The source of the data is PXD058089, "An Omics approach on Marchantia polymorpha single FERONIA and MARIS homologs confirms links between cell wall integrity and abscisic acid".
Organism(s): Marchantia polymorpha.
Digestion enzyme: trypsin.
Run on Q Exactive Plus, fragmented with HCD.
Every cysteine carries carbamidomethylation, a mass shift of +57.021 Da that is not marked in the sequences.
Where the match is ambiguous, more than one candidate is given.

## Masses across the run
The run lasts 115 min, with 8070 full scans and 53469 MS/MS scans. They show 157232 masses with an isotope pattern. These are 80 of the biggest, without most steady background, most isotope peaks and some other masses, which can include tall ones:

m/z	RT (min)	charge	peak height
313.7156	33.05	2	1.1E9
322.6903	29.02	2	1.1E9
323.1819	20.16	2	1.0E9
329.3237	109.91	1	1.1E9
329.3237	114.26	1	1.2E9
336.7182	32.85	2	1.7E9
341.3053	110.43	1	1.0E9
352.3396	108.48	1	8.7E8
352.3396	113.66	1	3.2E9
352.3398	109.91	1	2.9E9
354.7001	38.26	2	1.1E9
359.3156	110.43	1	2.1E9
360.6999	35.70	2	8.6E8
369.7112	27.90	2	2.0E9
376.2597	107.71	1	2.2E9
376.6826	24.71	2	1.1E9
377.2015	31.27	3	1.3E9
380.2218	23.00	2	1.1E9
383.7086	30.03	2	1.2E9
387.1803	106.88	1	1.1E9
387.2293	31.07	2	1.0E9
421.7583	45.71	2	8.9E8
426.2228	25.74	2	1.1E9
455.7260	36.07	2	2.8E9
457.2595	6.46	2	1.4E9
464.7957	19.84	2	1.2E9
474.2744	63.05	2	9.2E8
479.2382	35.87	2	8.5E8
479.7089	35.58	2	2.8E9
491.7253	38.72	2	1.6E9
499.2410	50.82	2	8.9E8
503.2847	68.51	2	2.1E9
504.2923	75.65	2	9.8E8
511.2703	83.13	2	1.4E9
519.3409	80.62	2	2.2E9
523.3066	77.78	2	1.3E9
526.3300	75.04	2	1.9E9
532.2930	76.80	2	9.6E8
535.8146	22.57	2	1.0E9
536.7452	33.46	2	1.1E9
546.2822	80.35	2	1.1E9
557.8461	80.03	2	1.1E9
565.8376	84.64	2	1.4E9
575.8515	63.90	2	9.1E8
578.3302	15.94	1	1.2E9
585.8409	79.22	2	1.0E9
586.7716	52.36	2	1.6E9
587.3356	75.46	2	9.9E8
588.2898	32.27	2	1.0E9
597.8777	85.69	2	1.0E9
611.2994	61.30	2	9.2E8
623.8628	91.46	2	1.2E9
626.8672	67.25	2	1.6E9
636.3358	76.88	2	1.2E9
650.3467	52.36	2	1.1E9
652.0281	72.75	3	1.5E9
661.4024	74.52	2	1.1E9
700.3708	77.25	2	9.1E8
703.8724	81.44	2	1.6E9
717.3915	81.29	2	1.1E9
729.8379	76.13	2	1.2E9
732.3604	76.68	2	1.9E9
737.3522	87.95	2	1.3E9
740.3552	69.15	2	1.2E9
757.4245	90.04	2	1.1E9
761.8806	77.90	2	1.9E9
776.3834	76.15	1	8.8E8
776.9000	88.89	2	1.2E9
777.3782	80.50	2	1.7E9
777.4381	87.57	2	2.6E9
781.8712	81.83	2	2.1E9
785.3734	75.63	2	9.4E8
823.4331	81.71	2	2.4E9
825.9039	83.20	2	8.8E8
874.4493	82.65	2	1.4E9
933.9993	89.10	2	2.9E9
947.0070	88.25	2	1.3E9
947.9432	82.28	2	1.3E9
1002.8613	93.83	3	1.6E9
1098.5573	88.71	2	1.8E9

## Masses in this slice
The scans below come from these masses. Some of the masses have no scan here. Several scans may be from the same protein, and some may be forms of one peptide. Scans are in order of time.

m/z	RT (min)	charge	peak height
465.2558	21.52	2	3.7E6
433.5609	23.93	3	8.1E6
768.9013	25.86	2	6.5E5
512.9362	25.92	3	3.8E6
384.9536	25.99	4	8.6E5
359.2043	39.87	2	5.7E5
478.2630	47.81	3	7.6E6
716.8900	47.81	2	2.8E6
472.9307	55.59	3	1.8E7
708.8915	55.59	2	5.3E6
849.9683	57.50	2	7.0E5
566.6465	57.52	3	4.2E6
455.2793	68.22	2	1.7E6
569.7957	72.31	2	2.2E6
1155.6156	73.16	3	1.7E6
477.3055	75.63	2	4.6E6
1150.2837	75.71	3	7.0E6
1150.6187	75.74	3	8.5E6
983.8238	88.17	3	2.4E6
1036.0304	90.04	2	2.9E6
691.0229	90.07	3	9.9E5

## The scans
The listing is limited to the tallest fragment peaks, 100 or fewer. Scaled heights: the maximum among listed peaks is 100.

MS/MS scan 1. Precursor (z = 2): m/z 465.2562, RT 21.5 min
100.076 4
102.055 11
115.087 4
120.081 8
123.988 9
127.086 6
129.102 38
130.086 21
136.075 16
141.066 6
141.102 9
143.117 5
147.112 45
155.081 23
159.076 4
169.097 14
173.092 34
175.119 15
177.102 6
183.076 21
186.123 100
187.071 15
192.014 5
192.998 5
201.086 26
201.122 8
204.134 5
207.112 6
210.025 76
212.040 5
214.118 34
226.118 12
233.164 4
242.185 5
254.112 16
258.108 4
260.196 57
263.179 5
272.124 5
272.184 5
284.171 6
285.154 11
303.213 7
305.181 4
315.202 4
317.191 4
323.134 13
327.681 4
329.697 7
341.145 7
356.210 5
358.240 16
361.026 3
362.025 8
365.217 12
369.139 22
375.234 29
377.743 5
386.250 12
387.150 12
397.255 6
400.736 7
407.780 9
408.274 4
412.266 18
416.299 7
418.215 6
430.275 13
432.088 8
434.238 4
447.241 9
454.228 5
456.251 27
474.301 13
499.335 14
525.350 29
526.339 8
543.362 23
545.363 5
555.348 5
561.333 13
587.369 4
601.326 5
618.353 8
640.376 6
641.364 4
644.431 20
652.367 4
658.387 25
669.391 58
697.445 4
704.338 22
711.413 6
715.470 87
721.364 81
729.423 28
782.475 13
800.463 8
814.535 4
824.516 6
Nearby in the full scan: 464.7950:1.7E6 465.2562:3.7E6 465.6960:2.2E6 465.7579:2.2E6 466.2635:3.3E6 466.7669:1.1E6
Possible peptides:
* AEGELLAAR (moderate)
From: Uncharacterized protein (AXG93_2566s1050, A0A176VD72), if the peptide is right
Peak identities: 102.055 (E immonium); 173.092 (a2); 175.119 (y1); 183.076 (b2-H2O); 201.086 (b2); 258.108 (b3); 272.184 (y5++); 317.191 (y3); 356.210 (y7-H2O++); 365.217 (y7++); 369.139 (b4-H2O); 387.150 (b4); 412.266 (y4-H2O); 430.275 (y4); 456.251 (prec-H2O++); 526.339 (y5-NH3); 543.362 (y5); 711.413 (y7-H2O); 729.423 (y7)

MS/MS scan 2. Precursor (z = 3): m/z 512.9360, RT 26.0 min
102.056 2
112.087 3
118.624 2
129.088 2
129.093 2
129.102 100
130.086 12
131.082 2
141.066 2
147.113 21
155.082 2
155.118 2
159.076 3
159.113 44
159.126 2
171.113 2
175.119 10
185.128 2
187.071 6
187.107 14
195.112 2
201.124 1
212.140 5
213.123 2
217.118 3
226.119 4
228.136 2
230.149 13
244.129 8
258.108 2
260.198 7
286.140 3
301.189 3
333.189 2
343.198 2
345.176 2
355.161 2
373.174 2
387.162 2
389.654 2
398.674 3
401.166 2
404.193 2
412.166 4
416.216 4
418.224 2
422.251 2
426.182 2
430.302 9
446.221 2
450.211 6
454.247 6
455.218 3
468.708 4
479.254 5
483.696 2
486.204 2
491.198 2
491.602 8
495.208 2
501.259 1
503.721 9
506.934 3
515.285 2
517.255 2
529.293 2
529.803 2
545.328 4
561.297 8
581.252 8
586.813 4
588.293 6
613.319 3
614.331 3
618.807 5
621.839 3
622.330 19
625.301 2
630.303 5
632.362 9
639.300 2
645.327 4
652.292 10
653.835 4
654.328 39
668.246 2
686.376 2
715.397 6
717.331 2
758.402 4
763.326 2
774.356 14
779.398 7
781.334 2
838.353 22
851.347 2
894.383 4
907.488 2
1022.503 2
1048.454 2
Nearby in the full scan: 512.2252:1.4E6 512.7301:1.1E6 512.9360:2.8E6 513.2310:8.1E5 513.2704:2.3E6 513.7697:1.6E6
Possible peptides:
* KTDAVM[+15.9949]LATAEDKK (high)
From: Uncharacterized protein (AXG93_2904s1000, A0A176VQC2)
Peak identities: 102.056 (E immonium); 129.102 (y1-H2O); 130.086 (y1-NH3); 147.113 (y1); 187.107 (y3-NH3++); 212.140 (b2-H2O); 213.123 (b2-NH3); 230.149 (b2); 286.140 (internal DAV); 345.176 (b3); 416.216 (b4); 491.602 (prec-CH4SO+++); 506.934 (prec-H2O+++); 515.285 (b5); 529.293 (y10-CH4SO++); 561.297 (y10++); 622.330 (y12-CH4SO++); 645.327 (y12-H2O++); 654.328 (y12++)
Another precursor seems to contribute: SVGEAMAM[+15.9949]GR (2+, m/z 512.73): 175.119 (y1); 244.129 (b3); 450.211 (y4); 581.252 (y5); 652.292 (y6); 781.334 (y7); 838.353 (y8)

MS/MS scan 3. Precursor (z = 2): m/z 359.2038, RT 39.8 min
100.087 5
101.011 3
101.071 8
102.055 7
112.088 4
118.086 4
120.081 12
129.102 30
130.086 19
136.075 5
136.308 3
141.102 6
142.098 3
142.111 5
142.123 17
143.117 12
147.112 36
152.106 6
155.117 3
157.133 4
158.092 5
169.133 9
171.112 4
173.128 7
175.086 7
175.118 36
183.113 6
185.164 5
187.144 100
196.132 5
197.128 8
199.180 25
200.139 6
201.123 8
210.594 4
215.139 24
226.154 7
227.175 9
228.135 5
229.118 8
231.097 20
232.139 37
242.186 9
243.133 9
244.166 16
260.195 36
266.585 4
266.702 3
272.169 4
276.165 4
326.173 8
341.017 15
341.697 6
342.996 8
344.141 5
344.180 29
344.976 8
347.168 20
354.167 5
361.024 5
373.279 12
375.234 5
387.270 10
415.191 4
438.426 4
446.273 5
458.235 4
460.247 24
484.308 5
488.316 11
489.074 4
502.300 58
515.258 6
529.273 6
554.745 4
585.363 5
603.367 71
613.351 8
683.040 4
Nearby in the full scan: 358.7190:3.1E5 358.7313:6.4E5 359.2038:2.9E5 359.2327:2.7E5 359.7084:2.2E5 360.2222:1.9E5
Possible peptides: no confident match

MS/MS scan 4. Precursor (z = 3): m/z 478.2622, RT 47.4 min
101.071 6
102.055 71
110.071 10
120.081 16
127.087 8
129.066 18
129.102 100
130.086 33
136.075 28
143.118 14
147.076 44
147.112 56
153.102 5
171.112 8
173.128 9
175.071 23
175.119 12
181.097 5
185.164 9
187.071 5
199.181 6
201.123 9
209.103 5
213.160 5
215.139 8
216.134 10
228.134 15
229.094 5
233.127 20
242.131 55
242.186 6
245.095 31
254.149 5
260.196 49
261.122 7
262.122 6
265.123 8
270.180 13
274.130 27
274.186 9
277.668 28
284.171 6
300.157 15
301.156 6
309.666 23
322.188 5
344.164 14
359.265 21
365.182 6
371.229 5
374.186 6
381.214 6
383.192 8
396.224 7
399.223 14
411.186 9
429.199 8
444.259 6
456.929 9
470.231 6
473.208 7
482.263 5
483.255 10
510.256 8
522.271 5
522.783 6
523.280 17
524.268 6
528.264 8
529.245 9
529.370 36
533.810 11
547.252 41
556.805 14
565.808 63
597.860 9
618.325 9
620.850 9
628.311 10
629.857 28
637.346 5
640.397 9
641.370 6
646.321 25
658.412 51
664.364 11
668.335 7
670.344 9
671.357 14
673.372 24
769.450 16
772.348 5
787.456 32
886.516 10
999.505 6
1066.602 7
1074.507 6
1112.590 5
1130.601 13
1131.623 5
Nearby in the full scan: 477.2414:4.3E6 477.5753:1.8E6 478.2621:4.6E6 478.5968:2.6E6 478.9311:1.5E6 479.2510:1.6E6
Possible peptides:
* SSKPM[+15.9949]VEEGLVIK (very high)
From: Lipoyl-binding domain-containing protein (AXG93_2210s1080, A0A176VWN7)
Peak identities: 102.055 (E immonium); 129.102 (y1-H2O); 130.086 (y1-NH3); 143.118 (internal GL-CO); 147.076 (a2); 147.112 (y1); 171.112 (internal GL); 175.071 (b2); 185.164 (internal LV-CO); 187.071 (internal EG); 213.160 (internal LV); 216.134 (internal SK); 242.186 (y2-H2O); 245.095 (internal PM[+15.9949]); 260.196 (y2); 265.123 (b5-H2O++); 270.180 (internal GLV); 274.130 (b5++); 300.157 (internal EGL); 344.164 (internal PM[+15.9949]V); 359.265 (y3); 383.192 (b4-NH3); 399.223 (internal EGLV); 429.199 (internal EEGL); 456.929 (prec-CH4SO+++); 473.208 (internal PM[+15.9949]VE); 483.255 (b5-CH4SO); 529.245 (b5-H2O); 529.370 (y5); 533.810 (y10-CH4SO++); 547.252 (b5); 556.805 (y10-H2O++); 565.808 (y10++); 597.860 (y11-CH4SO++); 618.325 (a6); 620.850 (y11-H2O++); 628.311 (b6-H2O); 629.857 (y11++); 640.397 (y6-H2O); 641.370 (y12-CH4SO++); 646.321 (b6); 658.412 (y6); 664.364 (y12-H2O++); 673.372 (y12++); 769.450 (y7-H2O); 787.456 (y7); 886.516 (y8); 1074.507 (b10); 1112.590 (y10-H2O); 1130.601 (y10)

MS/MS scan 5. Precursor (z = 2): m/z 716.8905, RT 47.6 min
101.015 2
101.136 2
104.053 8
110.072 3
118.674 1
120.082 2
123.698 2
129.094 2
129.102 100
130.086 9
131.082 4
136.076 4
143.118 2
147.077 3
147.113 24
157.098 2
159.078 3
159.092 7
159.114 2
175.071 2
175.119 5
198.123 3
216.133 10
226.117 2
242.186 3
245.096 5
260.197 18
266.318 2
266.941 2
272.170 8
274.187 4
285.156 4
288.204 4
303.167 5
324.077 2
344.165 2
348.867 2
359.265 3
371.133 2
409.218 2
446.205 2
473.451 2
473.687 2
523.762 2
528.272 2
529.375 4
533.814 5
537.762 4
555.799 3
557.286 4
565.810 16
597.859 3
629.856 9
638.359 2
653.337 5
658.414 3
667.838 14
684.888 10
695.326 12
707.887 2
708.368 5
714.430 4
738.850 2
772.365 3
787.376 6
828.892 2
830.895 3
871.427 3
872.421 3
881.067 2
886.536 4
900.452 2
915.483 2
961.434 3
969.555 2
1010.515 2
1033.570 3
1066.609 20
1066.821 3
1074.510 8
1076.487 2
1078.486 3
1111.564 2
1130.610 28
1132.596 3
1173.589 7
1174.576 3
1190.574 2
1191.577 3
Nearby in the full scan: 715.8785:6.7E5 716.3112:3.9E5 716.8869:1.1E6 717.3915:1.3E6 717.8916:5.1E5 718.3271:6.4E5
The same neutral mass as scan 4, in a different charge state and at about the same time. The peaks in common include scan 4's y2, y3, y5, y6, y8, y10, y10++ and y11++.
Possible peptides:
* SSKPM[+15.9949]VEEGLVIK (very high)
From: Lipoyl-binding domain-containing protein (AXG93_2210s1080, A0A176VWN7)
Peak identities: 104.053 (M immonium); 129.102 (y1-H2O); 130.086 (y1-NH3); 147.077 (a2); 147.113 (y1); 175.071 (b2); 242.186 (y2-H2O); 260.197 (y2); 285.156 (b3-H2O); 303.167 (b3); 344.165 (internal PM[+15.9949]V); 359.265 (y3); 529.375 (y5); 533.814 (y10-CH4SO++); 537.762 (b10++); 565.810 (y10++); 597.859 (y11-CH4SO++); 629.856 (y11++); 658.414 (y6); 684.888 (prec-CH4SO++); 707.887 (prec-H2O++); 708.368 (prec-NH3++); 886.536 (y8); 961.434 (b9); 1010.515 (b10-CH4SO); 1033.570 (y9); 1066.609 (y10-CH4SO); 1074.510 (b10); 1130.610 (y10); 1173.589 (b11)

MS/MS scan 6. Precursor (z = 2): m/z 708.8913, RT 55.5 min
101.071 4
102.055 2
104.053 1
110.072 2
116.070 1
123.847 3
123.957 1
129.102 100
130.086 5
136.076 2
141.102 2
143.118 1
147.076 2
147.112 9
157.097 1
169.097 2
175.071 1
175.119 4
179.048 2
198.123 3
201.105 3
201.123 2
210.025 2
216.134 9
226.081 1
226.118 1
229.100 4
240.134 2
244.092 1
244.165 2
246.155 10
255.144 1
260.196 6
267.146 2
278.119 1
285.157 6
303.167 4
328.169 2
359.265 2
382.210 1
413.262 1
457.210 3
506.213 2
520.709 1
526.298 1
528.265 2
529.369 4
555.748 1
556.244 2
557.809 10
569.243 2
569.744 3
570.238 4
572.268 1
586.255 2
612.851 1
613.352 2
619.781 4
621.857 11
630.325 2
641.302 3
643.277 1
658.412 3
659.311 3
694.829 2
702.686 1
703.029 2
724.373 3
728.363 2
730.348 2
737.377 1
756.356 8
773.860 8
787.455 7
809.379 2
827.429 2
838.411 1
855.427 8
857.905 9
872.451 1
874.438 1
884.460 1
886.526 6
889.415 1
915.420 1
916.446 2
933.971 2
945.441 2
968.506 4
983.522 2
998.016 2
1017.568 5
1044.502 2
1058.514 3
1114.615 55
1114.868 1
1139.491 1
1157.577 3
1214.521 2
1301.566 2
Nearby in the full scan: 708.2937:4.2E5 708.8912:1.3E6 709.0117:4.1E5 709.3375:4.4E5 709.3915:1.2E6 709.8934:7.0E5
Against scan 4, the neutral mass is about 16.00 Da lighter. Shared peaks include scan 4's b2, y1, y2, y3, y5, y6, y7 and y8. Shifted by that mass, divided by the ion's charge: that scan's b6 to 630.325, b10 to 1058.514, y10 to 1114.615, y10++ to 557.809, y11++ to 621.857.
Possible peptides:
* SSKPMVEEGLVIK (very high)
From: Lipoyl-binding domain-containing protein (AXG93_2210s1080, A0A176VWN7)
Peak identities: 102.055 (E immonium); 104.053 (M immonium); 129.102 (y1-H2O); 130.086 (y1-NH3); 147.076 (a2); 147.112 (y1); 175.071 (b2); 260.196 (y2); 285.157 (b3-H2O); 303.167 (b3); 328.169 (internal PMV); 359.265 (y3); 382.210 (b4-H2O); 457.210 (internal PMVE); 529.369 (y5); 557.809 (y10++); 586.255 (internal PMVEE); 612.851 (y11-H2O++); 613.352 (y11-NH3++); 621.857 (y11++); 630.325 (b6); 643.277 (internal PMVEEG); 658.412 (y6); 787.455 (y7); 886.526 (y8); 945.441 (b9); 1017.568 (y9); 1058.514 (b10); 1114.615 (y10); 1157.577 (b11)

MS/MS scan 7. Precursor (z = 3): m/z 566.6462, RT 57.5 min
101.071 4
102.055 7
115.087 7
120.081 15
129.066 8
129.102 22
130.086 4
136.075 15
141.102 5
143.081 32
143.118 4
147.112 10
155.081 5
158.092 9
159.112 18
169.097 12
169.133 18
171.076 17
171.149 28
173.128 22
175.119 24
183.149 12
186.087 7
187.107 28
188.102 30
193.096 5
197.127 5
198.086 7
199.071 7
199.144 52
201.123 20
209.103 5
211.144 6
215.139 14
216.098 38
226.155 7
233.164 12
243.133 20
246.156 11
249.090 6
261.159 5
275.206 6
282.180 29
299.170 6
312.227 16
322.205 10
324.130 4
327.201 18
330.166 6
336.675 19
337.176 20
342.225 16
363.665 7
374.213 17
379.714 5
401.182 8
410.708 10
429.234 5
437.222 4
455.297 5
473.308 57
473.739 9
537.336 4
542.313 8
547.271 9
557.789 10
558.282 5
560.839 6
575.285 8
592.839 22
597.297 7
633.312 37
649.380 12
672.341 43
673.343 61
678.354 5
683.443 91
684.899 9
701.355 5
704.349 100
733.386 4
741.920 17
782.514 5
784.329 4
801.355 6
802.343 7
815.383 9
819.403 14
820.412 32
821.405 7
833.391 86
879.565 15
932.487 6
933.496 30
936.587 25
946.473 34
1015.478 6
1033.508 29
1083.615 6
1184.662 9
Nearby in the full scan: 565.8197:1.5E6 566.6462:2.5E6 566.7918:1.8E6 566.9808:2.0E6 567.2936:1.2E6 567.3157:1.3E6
Possible peptides:
* NTNALTM[+15.9949]GPVPLPTKK (very high)
From: Small ribosomal subunit protein uS10c (AXG93_2550s1090, A0A176VN72)
Peak identities: 129.102 (y1-H2O); 130.086 (y1-NH3); 147.112 (y1); 188.102 (a2); 198.086 (b2-H2O); 199.071 (b2-NH3); 216.098 (b2); 275.206 (y2); 299.170 (internal NAL); 327.201 (internal PTK); 342.225 (y6++); 401.182 (internal M[+15.9949]GPV); 455.297 (y4-H2O); 473.308 (y4); 537.336 (internal PLPTK); 542.313 (y10++); 560.839 (y11-CH4SO++); 592.839 (y11++); 597.297 (b6-H2O); 649.380 (y12++); 683.443 (y6); 684.899 (y13++); 741.920 (y14++); 782.514 (y7); 801.355 (b8-H2O); 802.343 (b8-NH3); 879.565 (y8); 936.587 (y9); 1015.478 (b10); 1083.615 (y10); 1184.662 (y11)
Another precursor seems to contribute: VSLEACVQAR (2+, m/z 566.79): 175.119 (y1); 187.107 (b2); 246.156 (y2); 374.213 (y3); 429.234 (b4); 633.312 (y5); 704.349 (y6); 833.391 (y7); 946.473 (y8); 1033.508 (y9)

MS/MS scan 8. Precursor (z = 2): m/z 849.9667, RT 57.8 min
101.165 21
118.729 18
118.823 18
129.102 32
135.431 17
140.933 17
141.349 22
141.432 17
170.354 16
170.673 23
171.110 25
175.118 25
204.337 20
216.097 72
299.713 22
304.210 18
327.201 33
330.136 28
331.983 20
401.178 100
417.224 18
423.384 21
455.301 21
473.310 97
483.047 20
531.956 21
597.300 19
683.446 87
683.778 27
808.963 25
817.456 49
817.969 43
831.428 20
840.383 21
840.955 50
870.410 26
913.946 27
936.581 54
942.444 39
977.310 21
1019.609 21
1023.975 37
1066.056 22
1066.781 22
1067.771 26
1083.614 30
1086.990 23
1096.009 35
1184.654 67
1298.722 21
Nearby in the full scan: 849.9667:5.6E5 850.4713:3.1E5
Possible peptides:
* NTNALTM[+15.9949]GPVPLPTKK at M+1 (very high)
From: Small ribosomal subunit protein uS10c (AXG93_2550s1090, A0A176VN72)
Peak identities: 129.102 (y1-H2O); 216.097 (b2); 327.201 (internal PTK); 330.136 (b3); 401.178 (b4); 455.301 (y4-H2O); 473.310 (y4); 597.300 (b6-H2O); 683.446 (y6); 840.955 (prec-NH3++); 936.581 (y9); 1083.614 (y10); 1184.654 (y11)

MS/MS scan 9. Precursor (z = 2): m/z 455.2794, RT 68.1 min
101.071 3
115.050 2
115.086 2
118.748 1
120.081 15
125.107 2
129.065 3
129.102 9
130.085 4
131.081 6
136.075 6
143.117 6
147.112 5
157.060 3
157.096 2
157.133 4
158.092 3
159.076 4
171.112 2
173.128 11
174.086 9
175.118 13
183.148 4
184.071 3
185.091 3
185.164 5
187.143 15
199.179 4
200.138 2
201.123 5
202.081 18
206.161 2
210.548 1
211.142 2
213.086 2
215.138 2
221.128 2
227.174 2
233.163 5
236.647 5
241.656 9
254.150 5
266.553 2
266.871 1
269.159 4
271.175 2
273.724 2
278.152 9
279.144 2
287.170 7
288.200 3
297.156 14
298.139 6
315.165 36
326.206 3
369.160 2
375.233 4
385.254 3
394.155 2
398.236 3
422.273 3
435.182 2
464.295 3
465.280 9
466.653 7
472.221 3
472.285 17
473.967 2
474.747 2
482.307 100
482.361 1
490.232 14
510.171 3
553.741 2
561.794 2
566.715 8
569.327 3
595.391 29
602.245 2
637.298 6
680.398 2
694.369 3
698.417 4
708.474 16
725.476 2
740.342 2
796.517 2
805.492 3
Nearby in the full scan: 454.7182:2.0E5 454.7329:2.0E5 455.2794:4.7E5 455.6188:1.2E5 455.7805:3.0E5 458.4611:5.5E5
Possible peptides:
* NSLIPPLR (very high)
From: Ribosome biogenesis protein NOP53 (AXG93_773s1420, A0A176WBZ1)
Peak identities: 158.092 (y1-NH3); 173.128 (internal SL-CO); 174.086 (a2); 175.118 (y1); 183.148 (internal IP-CO); 184.071 (b2-H2O); 199.179 (internal LI-CO); 201.123 (internal SL); 202.081 (b2); 211.142 (internal IP); 227.174 (internal LI); 241.656 (y4++); 271.175 (y2-NH3); 287.170 (a3); 288.200 (y2); 297.156 (b3-H2O); 298.139 (b3-NH3); 315.165 (b3); 385.254 (y3); 464.295 (y4-H2O); 465.280 (y4-NH3); 482.307 (y4); 595.391 (y5); 708.474 (y6)

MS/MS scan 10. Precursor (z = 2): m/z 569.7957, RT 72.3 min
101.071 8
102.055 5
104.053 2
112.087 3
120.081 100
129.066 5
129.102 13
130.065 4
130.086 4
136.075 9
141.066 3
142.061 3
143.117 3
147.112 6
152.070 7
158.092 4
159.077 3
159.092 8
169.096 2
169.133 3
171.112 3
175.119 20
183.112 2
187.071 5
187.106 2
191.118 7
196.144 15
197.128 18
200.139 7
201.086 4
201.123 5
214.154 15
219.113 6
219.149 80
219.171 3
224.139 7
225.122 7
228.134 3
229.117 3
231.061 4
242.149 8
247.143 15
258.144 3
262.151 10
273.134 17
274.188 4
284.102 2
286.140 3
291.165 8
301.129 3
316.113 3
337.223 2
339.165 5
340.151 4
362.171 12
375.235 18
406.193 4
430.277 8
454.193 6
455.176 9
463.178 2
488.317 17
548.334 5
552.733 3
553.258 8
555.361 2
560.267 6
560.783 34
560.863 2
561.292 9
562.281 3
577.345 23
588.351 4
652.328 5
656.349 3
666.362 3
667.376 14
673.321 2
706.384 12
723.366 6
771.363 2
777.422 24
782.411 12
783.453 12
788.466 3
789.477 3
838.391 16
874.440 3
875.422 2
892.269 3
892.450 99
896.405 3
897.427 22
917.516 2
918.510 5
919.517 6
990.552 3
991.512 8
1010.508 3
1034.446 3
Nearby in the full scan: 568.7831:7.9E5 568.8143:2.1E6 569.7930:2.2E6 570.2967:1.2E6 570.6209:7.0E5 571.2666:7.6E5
Possible peptides:
* FVDAEFGVVR (very high)
From: RNA helicase (Mp_7g04610, A0AAF6BW51)
Peak identities: 102.055 (E immonium); 112.087 (R-NH3 immonium); 120.081 (F immonium); 158.092 (y1-NH3); 159.077 (internal DA-CO); 175.119 (y1); 187.071 (internal DA); 201.086 (internal AE); 219.149 (a2); 247.143 (b2); 274.188 (y2); 286.140 (internal VDA); 316.113 (internal DAE); 362.171 (b3); 430.277 (y4); 463.178 (internal DAEF); 577.345 (y5); 706.384 (y6); 777.422 (y7); 874.440 (y8-H2O); 875.422 (y8-NH3); 892.450 (y8); 991.512 (y9)

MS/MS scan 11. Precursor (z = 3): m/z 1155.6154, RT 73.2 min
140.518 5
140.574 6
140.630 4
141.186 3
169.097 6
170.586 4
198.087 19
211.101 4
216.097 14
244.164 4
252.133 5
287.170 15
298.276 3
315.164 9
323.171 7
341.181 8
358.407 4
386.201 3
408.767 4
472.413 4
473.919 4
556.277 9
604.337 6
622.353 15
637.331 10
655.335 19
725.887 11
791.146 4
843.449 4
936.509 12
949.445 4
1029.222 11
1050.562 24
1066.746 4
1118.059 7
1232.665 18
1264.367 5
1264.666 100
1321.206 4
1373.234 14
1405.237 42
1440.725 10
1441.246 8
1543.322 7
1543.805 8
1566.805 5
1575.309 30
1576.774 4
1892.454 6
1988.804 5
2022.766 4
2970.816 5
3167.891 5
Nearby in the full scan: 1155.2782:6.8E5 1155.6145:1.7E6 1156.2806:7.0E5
Possible peptides:
* GSAVPATAPALPPVPTKPM[+15.9949]VDSRPPAPTAAPSSSPK at M+1 (low)
From: Lipoyl-binding domain-containing protein (AXG93_2210s1080, A0A176VWN7), if the peptide is right
Peak identities: 169.097 (internal PA); 198.087 (b3-H2O); 216.097 (b3); 244.164 (y2); 287.170 (a4); 315.164 (b4); 341.181 (internal PATA); 637.331 (b8-H2O); 655.335 (b8); 725.887 (y15++); 936.509 (b11); 1118.059 (y22++); 1264.666 (y25++); 1321.206 (y26++); 1373.234 (y28-CH4SO++); 1405.237 (y28++); 1543.322 (y32-CH4SO++); 1566.805 (y32-NH3++); 1575.309 (y32++)

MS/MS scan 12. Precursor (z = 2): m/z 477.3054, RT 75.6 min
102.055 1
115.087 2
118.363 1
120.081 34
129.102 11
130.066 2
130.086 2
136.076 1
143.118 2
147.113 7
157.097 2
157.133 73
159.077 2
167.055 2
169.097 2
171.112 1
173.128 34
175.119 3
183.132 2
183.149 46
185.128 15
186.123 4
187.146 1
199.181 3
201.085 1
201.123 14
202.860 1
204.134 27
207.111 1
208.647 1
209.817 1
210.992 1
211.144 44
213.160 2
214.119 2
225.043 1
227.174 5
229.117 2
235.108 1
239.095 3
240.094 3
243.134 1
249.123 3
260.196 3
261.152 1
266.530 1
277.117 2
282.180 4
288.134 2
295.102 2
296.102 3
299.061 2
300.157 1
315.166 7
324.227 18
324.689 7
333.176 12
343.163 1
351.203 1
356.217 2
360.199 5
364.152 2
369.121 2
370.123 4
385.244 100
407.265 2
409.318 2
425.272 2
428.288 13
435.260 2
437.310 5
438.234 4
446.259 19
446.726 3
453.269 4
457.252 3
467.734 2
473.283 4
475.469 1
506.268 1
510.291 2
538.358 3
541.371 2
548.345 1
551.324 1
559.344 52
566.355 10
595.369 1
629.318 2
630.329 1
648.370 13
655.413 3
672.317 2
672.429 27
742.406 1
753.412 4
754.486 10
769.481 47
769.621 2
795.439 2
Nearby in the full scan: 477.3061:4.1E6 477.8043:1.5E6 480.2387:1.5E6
Possible peptides:
* AIPLILEGK (very high)
From: RNA helicase (Mp_7g04610, A0AAF6BW51)
Peak identities: 102.055 (E immonium); 129.102 (y1-H2O); 130.086 (y1-NH3); 147.113 (y1); 157.133 (a2); 183.149 (internal IP-CO); 185.128 (b2); 186.123 (y2-H2O); 199.181 (internal LI-CO); 204.134 (y2); 211.144 (internal IP); 227.174 (internal LI); 243.134 (internal LE); 282.180 (b3); 300.157 (internal LEG); 315.166 (y3-H2O); 324.227 (internal IPL); 333.176 (y3); 356.217 (internal ILE); 385.244 (y7++); 437.310 (internal IPLI); 446.259 (y4); 559.344 (y5); 566.355 (internal PLILE); 672.429 (y6); 769.481 (y7)

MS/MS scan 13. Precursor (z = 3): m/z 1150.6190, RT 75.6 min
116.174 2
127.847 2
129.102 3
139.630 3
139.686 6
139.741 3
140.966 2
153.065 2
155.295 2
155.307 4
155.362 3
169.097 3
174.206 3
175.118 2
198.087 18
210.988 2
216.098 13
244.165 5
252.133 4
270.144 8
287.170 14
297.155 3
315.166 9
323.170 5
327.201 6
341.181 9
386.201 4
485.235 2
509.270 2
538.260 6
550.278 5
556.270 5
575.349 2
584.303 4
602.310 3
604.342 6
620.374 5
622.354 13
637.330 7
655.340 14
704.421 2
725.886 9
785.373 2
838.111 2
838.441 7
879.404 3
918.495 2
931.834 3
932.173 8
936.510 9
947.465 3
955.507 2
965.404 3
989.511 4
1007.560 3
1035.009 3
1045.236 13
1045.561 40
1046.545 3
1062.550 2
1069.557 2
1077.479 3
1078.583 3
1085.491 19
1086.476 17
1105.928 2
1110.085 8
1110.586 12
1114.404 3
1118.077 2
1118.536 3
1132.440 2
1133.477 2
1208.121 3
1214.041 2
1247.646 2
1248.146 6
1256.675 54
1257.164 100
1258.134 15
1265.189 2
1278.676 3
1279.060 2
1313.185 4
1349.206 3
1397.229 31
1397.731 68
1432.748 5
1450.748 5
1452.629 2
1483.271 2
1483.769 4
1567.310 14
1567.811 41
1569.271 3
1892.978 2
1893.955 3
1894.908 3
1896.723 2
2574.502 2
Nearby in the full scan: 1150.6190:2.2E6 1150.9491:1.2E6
Possible peptides:
* GSAVPATAPALPPVPTKPMVDSRPPAPTAAPSSSPK at M+2 (high)
From: Lipoyl-binding domain-containing protein (AXG93_2210s1080, A0A176VWN7)
Peak identities: 129.102 (y1-H2O); 198.087 (b3-H2O); 216.098 (b3); 244.165 (y2); 252.133 (internal PAT-H2O); 270.144 (internal PAT); 287.170 (a4); 297.155 (b4-H2O); 315.166 (b4); 327.201 (internal PTK); 341.181 (internal PATA); 509.270 (internal PATAPA); 584.303 (b7); 602.310 (y6); 620.374 (internal PPVPTK); 637.330 (b8-H2O); 655.340 (b8); 725.886 (y15++); 918.495 (b11-H2O); 936.510 (b11); 1110.085 (y22++); 1110.586 (y12); 1208.121 (y24++); 1247.646 (y25-H2O++); 1248.146 (y25-NH3++); 1256.675 (y25++); 1313.185 (y26++); 1397.229 (y28++); 1397.731 (y28++ iso1); 1432.748 (y29++); 1450.748 (y15); 1483.271 (y30++); 1483.769 (y30++ iso1); 1567.310 (y32++); 1567.811 (y32++ iso1); 1892.978 (y19)

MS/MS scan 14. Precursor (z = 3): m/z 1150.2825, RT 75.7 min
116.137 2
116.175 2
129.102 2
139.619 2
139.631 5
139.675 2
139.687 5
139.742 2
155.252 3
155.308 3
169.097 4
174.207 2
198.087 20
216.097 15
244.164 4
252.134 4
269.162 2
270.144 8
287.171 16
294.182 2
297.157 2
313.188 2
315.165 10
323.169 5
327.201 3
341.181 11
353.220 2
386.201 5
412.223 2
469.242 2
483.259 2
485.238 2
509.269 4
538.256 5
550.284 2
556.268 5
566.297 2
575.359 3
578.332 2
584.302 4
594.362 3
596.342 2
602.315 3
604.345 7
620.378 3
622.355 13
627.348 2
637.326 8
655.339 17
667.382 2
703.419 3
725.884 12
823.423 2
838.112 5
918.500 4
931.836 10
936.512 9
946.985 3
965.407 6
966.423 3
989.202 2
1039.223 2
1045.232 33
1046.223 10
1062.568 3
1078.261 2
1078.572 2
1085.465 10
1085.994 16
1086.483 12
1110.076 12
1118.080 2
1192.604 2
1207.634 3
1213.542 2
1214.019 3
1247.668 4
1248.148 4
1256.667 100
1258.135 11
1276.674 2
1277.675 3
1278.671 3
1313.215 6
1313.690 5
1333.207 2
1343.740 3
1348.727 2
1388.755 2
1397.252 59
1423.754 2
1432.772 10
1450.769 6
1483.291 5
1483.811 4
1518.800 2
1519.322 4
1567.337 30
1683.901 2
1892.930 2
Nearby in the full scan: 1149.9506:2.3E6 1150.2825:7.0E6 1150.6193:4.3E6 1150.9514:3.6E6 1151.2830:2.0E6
Possible peptides:
* GSAVPATAPALPPVPTKPMVDSRPPAPTAAPSSSPK at M+1 (high)
From: Lipoyl-binding domain-containing protein (AXG93_2210s1080, A0A176VWN7)
Peak identities: 129.102 (y1-H2O); 169.097 (internal PA); 198.087 (b3-H2O); 216.097 (b3); 244.164 (y2); 252.134 (internal PAT-H2O); 270.144 (internal PAT); 287.171 (a4); 294.182 (internal PPV); 297.157 (b4-H2O); 313.188 (y3-H2O); 315.165 (b4); 327.201 (internal PTK); 341.181 (internal PATA); 353.220 (internal APAL); 412.223 (b5); 483.259 (b6); 509.269 (internal PATAPA); 566.297 (b7-H2O); 584.302 (b7); 602.315 (y6); 620.378 (internal PPVPTK); 627.348 (a8); 637.326 (b8-H2O); 655.339 (b8); 725.884 (y15++); 823.423 (b10); 918.500 (b11-H2O); 936.512 (b11); 946.985 (y19++); 1110.076 (y22++); 1207.634 (y13); 1247.668 (y25-H2O++); 1248.148 (y25-NH3++); 1256.667 (y25++); 1313.215 (y26++); 1343.740 (b28-H2O++); 1348.727 (y27++); 1388.755 (y28-NH3++); 1397.252 (y28++); 1423.754 (b30++); 1432.772 (y29++); 1450.769 (y15); 1483.291 (y30++); 1518.800 (y31++); 1567.337 (y32++); 1892.930 (y19)

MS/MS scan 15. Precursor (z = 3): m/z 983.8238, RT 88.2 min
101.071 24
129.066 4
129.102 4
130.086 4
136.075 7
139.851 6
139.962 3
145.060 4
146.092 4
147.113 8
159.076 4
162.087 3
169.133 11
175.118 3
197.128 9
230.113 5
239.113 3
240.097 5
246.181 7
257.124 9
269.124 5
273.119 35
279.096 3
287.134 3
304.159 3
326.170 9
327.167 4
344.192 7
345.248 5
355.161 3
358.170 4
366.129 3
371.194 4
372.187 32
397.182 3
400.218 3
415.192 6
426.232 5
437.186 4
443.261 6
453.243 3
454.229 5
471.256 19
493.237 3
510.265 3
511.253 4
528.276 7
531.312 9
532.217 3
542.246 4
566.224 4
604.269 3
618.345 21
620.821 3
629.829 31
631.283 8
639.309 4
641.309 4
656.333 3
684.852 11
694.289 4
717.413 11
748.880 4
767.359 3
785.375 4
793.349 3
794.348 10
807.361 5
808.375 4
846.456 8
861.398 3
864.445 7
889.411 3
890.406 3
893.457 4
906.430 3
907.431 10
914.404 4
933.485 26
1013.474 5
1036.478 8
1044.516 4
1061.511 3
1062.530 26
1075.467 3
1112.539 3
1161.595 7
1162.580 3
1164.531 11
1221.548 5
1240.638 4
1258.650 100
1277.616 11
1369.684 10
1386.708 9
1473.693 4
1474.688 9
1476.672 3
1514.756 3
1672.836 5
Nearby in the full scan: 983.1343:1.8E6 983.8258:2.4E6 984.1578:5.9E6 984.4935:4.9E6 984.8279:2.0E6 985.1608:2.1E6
Possible peptides:
* SGQVVCYLEQLGTQQPVESEVSGEVVK (very high)
From: Lipoyl-binding domain-containing protein (AXG93_2210s1080, A0A176VWN7)
Peak identities: 101.071 (Q immonium); 129.102 (y1-H2O); 130.086 (y1-NH3); 136.075 (Y immonium); 145.060 (b2); 147.113 (y1); 159.076 (internal GT); 169.133 (internal PV-CO); 197.128 (internal PV); 230.113 (internal TQ); 246.181 (y2); 257.124 (internal QQ); 269.124 (internal GTQ-H2O); 273.119 (b3); 287.134 (internal GTQ); 326.170 (internal PVE); 344.192 (a4); 345.248 (y3); 355.161 (b4-NH3); 358.170 (internal TQQ); 371.194 (internal LEQ); 372.187 (b4); 400.218 (internal QLGT); 415.192 (internal GTQQ); 437.186 (internal CYL); 443.261 (a5); 453.243 (b5-H2O); 454.229 (b5-NH3); 471.256 (b5); 531.312 (y5); 542.246 (internal PVESE); 566.224 (internal CYLE); 618.345 (y6); 620.821 (y12-H2O++); 629.829 (y12++); 631.283 (b6); 641.309 (internal PVESEV); 684.852 (y13-H2O++); 717.413 (y7); 748.880 (y14-H2O++); 794.348 (b7); 846.456 (y8); 890.406 (b8-NH3); 893.457 (y17++); 907.431 (b8); 933.485 (y9); 1036.478 (b9); 1044.516 (y10-H2O); 1062.530 (y10); 1161.595 (y11); 1164.531 (b10); 1240.638 (y12-H2O); 1258.650 (y12); 1277.616 (b11); 1369.684 (y13-NH3); 1386.708 (y13); 1514.756 (y14); 1672.836 (y16)

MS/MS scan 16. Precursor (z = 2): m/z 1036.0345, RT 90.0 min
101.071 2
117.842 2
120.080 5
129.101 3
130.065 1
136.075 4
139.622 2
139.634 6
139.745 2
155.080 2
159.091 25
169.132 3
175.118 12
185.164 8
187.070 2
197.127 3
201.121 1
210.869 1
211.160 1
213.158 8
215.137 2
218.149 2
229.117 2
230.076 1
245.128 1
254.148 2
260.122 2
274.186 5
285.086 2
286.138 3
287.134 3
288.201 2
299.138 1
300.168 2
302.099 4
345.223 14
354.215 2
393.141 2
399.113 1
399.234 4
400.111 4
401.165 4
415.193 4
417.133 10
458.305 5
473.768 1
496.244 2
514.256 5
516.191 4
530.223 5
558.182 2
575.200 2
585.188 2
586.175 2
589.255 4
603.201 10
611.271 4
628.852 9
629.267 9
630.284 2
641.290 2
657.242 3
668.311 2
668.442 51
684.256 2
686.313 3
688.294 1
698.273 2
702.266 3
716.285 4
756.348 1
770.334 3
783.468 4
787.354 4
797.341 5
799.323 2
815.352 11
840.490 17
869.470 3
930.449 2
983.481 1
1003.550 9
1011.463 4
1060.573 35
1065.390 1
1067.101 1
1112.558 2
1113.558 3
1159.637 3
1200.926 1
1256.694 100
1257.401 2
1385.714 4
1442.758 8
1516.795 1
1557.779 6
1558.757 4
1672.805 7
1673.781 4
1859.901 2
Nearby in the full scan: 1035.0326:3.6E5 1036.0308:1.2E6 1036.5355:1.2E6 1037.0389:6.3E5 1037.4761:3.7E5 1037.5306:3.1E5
Possible peptides:
* VLWDDGEPVGYGDPLIAVR (high)
From: Lipoyl-binding domain-containing protein (AXG93_2210s1080, A0A176VWN7)
Peak identities: 136.075 (Y immonium); 159.091 (W immonium); 169.132 (internal PV-CO); 175.118 (y1); 185.164 (a2); 187.070 (internal GE); 197.127 (internal PV); 213.158 (b2); 254.148 (internal PVG); 274.186 (y2); 300.168 (internal LW); 302.099 (internal DGE); 345.223 (y3); 393.141 (internal GYGD); 399.234 (b3); 415.193 (internal LWD); 458.305 (y4); 530.223 (internal LWDD); 589.255 (internal PVGYGD); 628.852 (y12++); 668.442 (y6); 686.313 (b6); 783.468 (y7); 787.354 (a7); 797.341 (b7-H2O); 815.352 (b7); 840.490 (y8); 983.481 (a9); 1003.550 (y9); 1011.463 (b9); 1060.573 (y10); 1159.637 (y11); 1256.694 (y12); 1442.758 (y14); 1557.779 (y15); 1672.805 (y16)

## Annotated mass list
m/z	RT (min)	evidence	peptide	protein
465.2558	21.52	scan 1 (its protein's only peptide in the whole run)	AEGELLAAR (uncertain)	Uncharacterized protein (A0A176VD72), if the peptide is right (rests on one peptide)
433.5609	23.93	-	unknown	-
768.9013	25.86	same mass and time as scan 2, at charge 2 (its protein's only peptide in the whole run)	KTDAVM[+15.9949]LATAEDKK	Uncharacterized protein (A0A176VQC2) (rests on one peptide)
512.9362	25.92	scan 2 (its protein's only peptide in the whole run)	KTDAVM[+15.9949]LATAEDKK	Uncharacterized protein (A0A176VQC2) (rests on one peptide)
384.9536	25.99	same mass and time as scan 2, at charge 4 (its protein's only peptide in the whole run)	KTDAVM[+15.9949]LATAEDKK	Uncharacterized protein (A0A176VQC2) (rests on one peptide)
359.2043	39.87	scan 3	unknown	-
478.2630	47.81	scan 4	SSKPM[+15.9949]VEEGLVIK	Lipoyl-binding domain-containing protein (A0A176VWN7)
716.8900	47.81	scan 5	SSKPM[+15.9949]VEEGLVIK	Lipoyl-binding domain-containing protein (A0A176VWN7)
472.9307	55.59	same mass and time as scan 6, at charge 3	SSKPMVEEGLVIK	Lipoyl-binding domain-containing protein (A0A176VWN7)
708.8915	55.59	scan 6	SSKPMVEEGLVIK	Lipoyl-binding domain-containing protein (A0A176VWN7)
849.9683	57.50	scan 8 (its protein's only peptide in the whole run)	NTNALTM[+15.9949]GPVPLPTKK at M+1	Small ribosomal subunit protein uS10c (A0A176VN72) (rests on one peptide)
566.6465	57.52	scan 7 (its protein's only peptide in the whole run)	NTNALTM[+15.9949]GPVPLPTKK	Small ribosomal subunit protein uS10c (A0A176VN72) (rests on one peptide)
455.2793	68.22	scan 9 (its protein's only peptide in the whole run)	NSLIPPLR	Ribosome biogenesis protein NOP53 (A0A176WBZ1) (rests on one peptide)
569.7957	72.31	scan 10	FVDAEFGVVR	RNA helicase (A0AAF6BW51)
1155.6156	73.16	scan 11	GSAVPATAPALPPVPTKPM[+15.9949]VDSRPPAPTAAPSSSPK at M+1 (uncertain)	Lipoyl-binding domain-containing protein (A0A176VWN7), if the peptide is right
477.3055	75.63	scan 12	AIPLILEGK	RNA helicase (A0AAF6BW51)
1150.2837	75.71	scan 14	GSAVPATAPALPPVPTKPMVDSRPPAPTAAPSSSPK at M+1	Lipoyl-binding domain-containing protein (A0A176VWN7)
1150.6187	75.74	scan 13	GSAVPATAPALPPVPTKPMVDSRPPAPTAAPSSSPK at M+2	Lipoyl-binding domain-containing protein (A0A176VWN7)
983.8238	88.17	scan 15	SGQVVCYLEQLGTQQPVESEVSGEVVK	Lipoyl-binding domain-containing protein (A0A176VWN7)
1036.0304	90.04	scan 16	VLWDDGEPVGYGDPLIAVR	Lipoyl-binding domain-containing protein (A0A176VWN7)
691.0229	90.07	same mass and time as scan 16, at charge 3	VLWDDGEPVGYGDPLIAVR	Lipoyl-binding domain-containing protein (A0A176VWN7)

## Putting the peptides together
- Scans 4, 5, 6, 13, 14, 15 and 16: 4 peptides of Lipoyl-binding domain-containing protein (AXG93_2210s1080, A0A176VWN7). These scans cover residues 133-168 and 219-277 of its 292 residues. Scan 11 may belong here too.
- Scans 10 and 12: 2 peptides of RNA helicase (Mp_7g04610, A0AAF6BW51). These scans cover residues 56-64 and 375-384 of its 619 residues.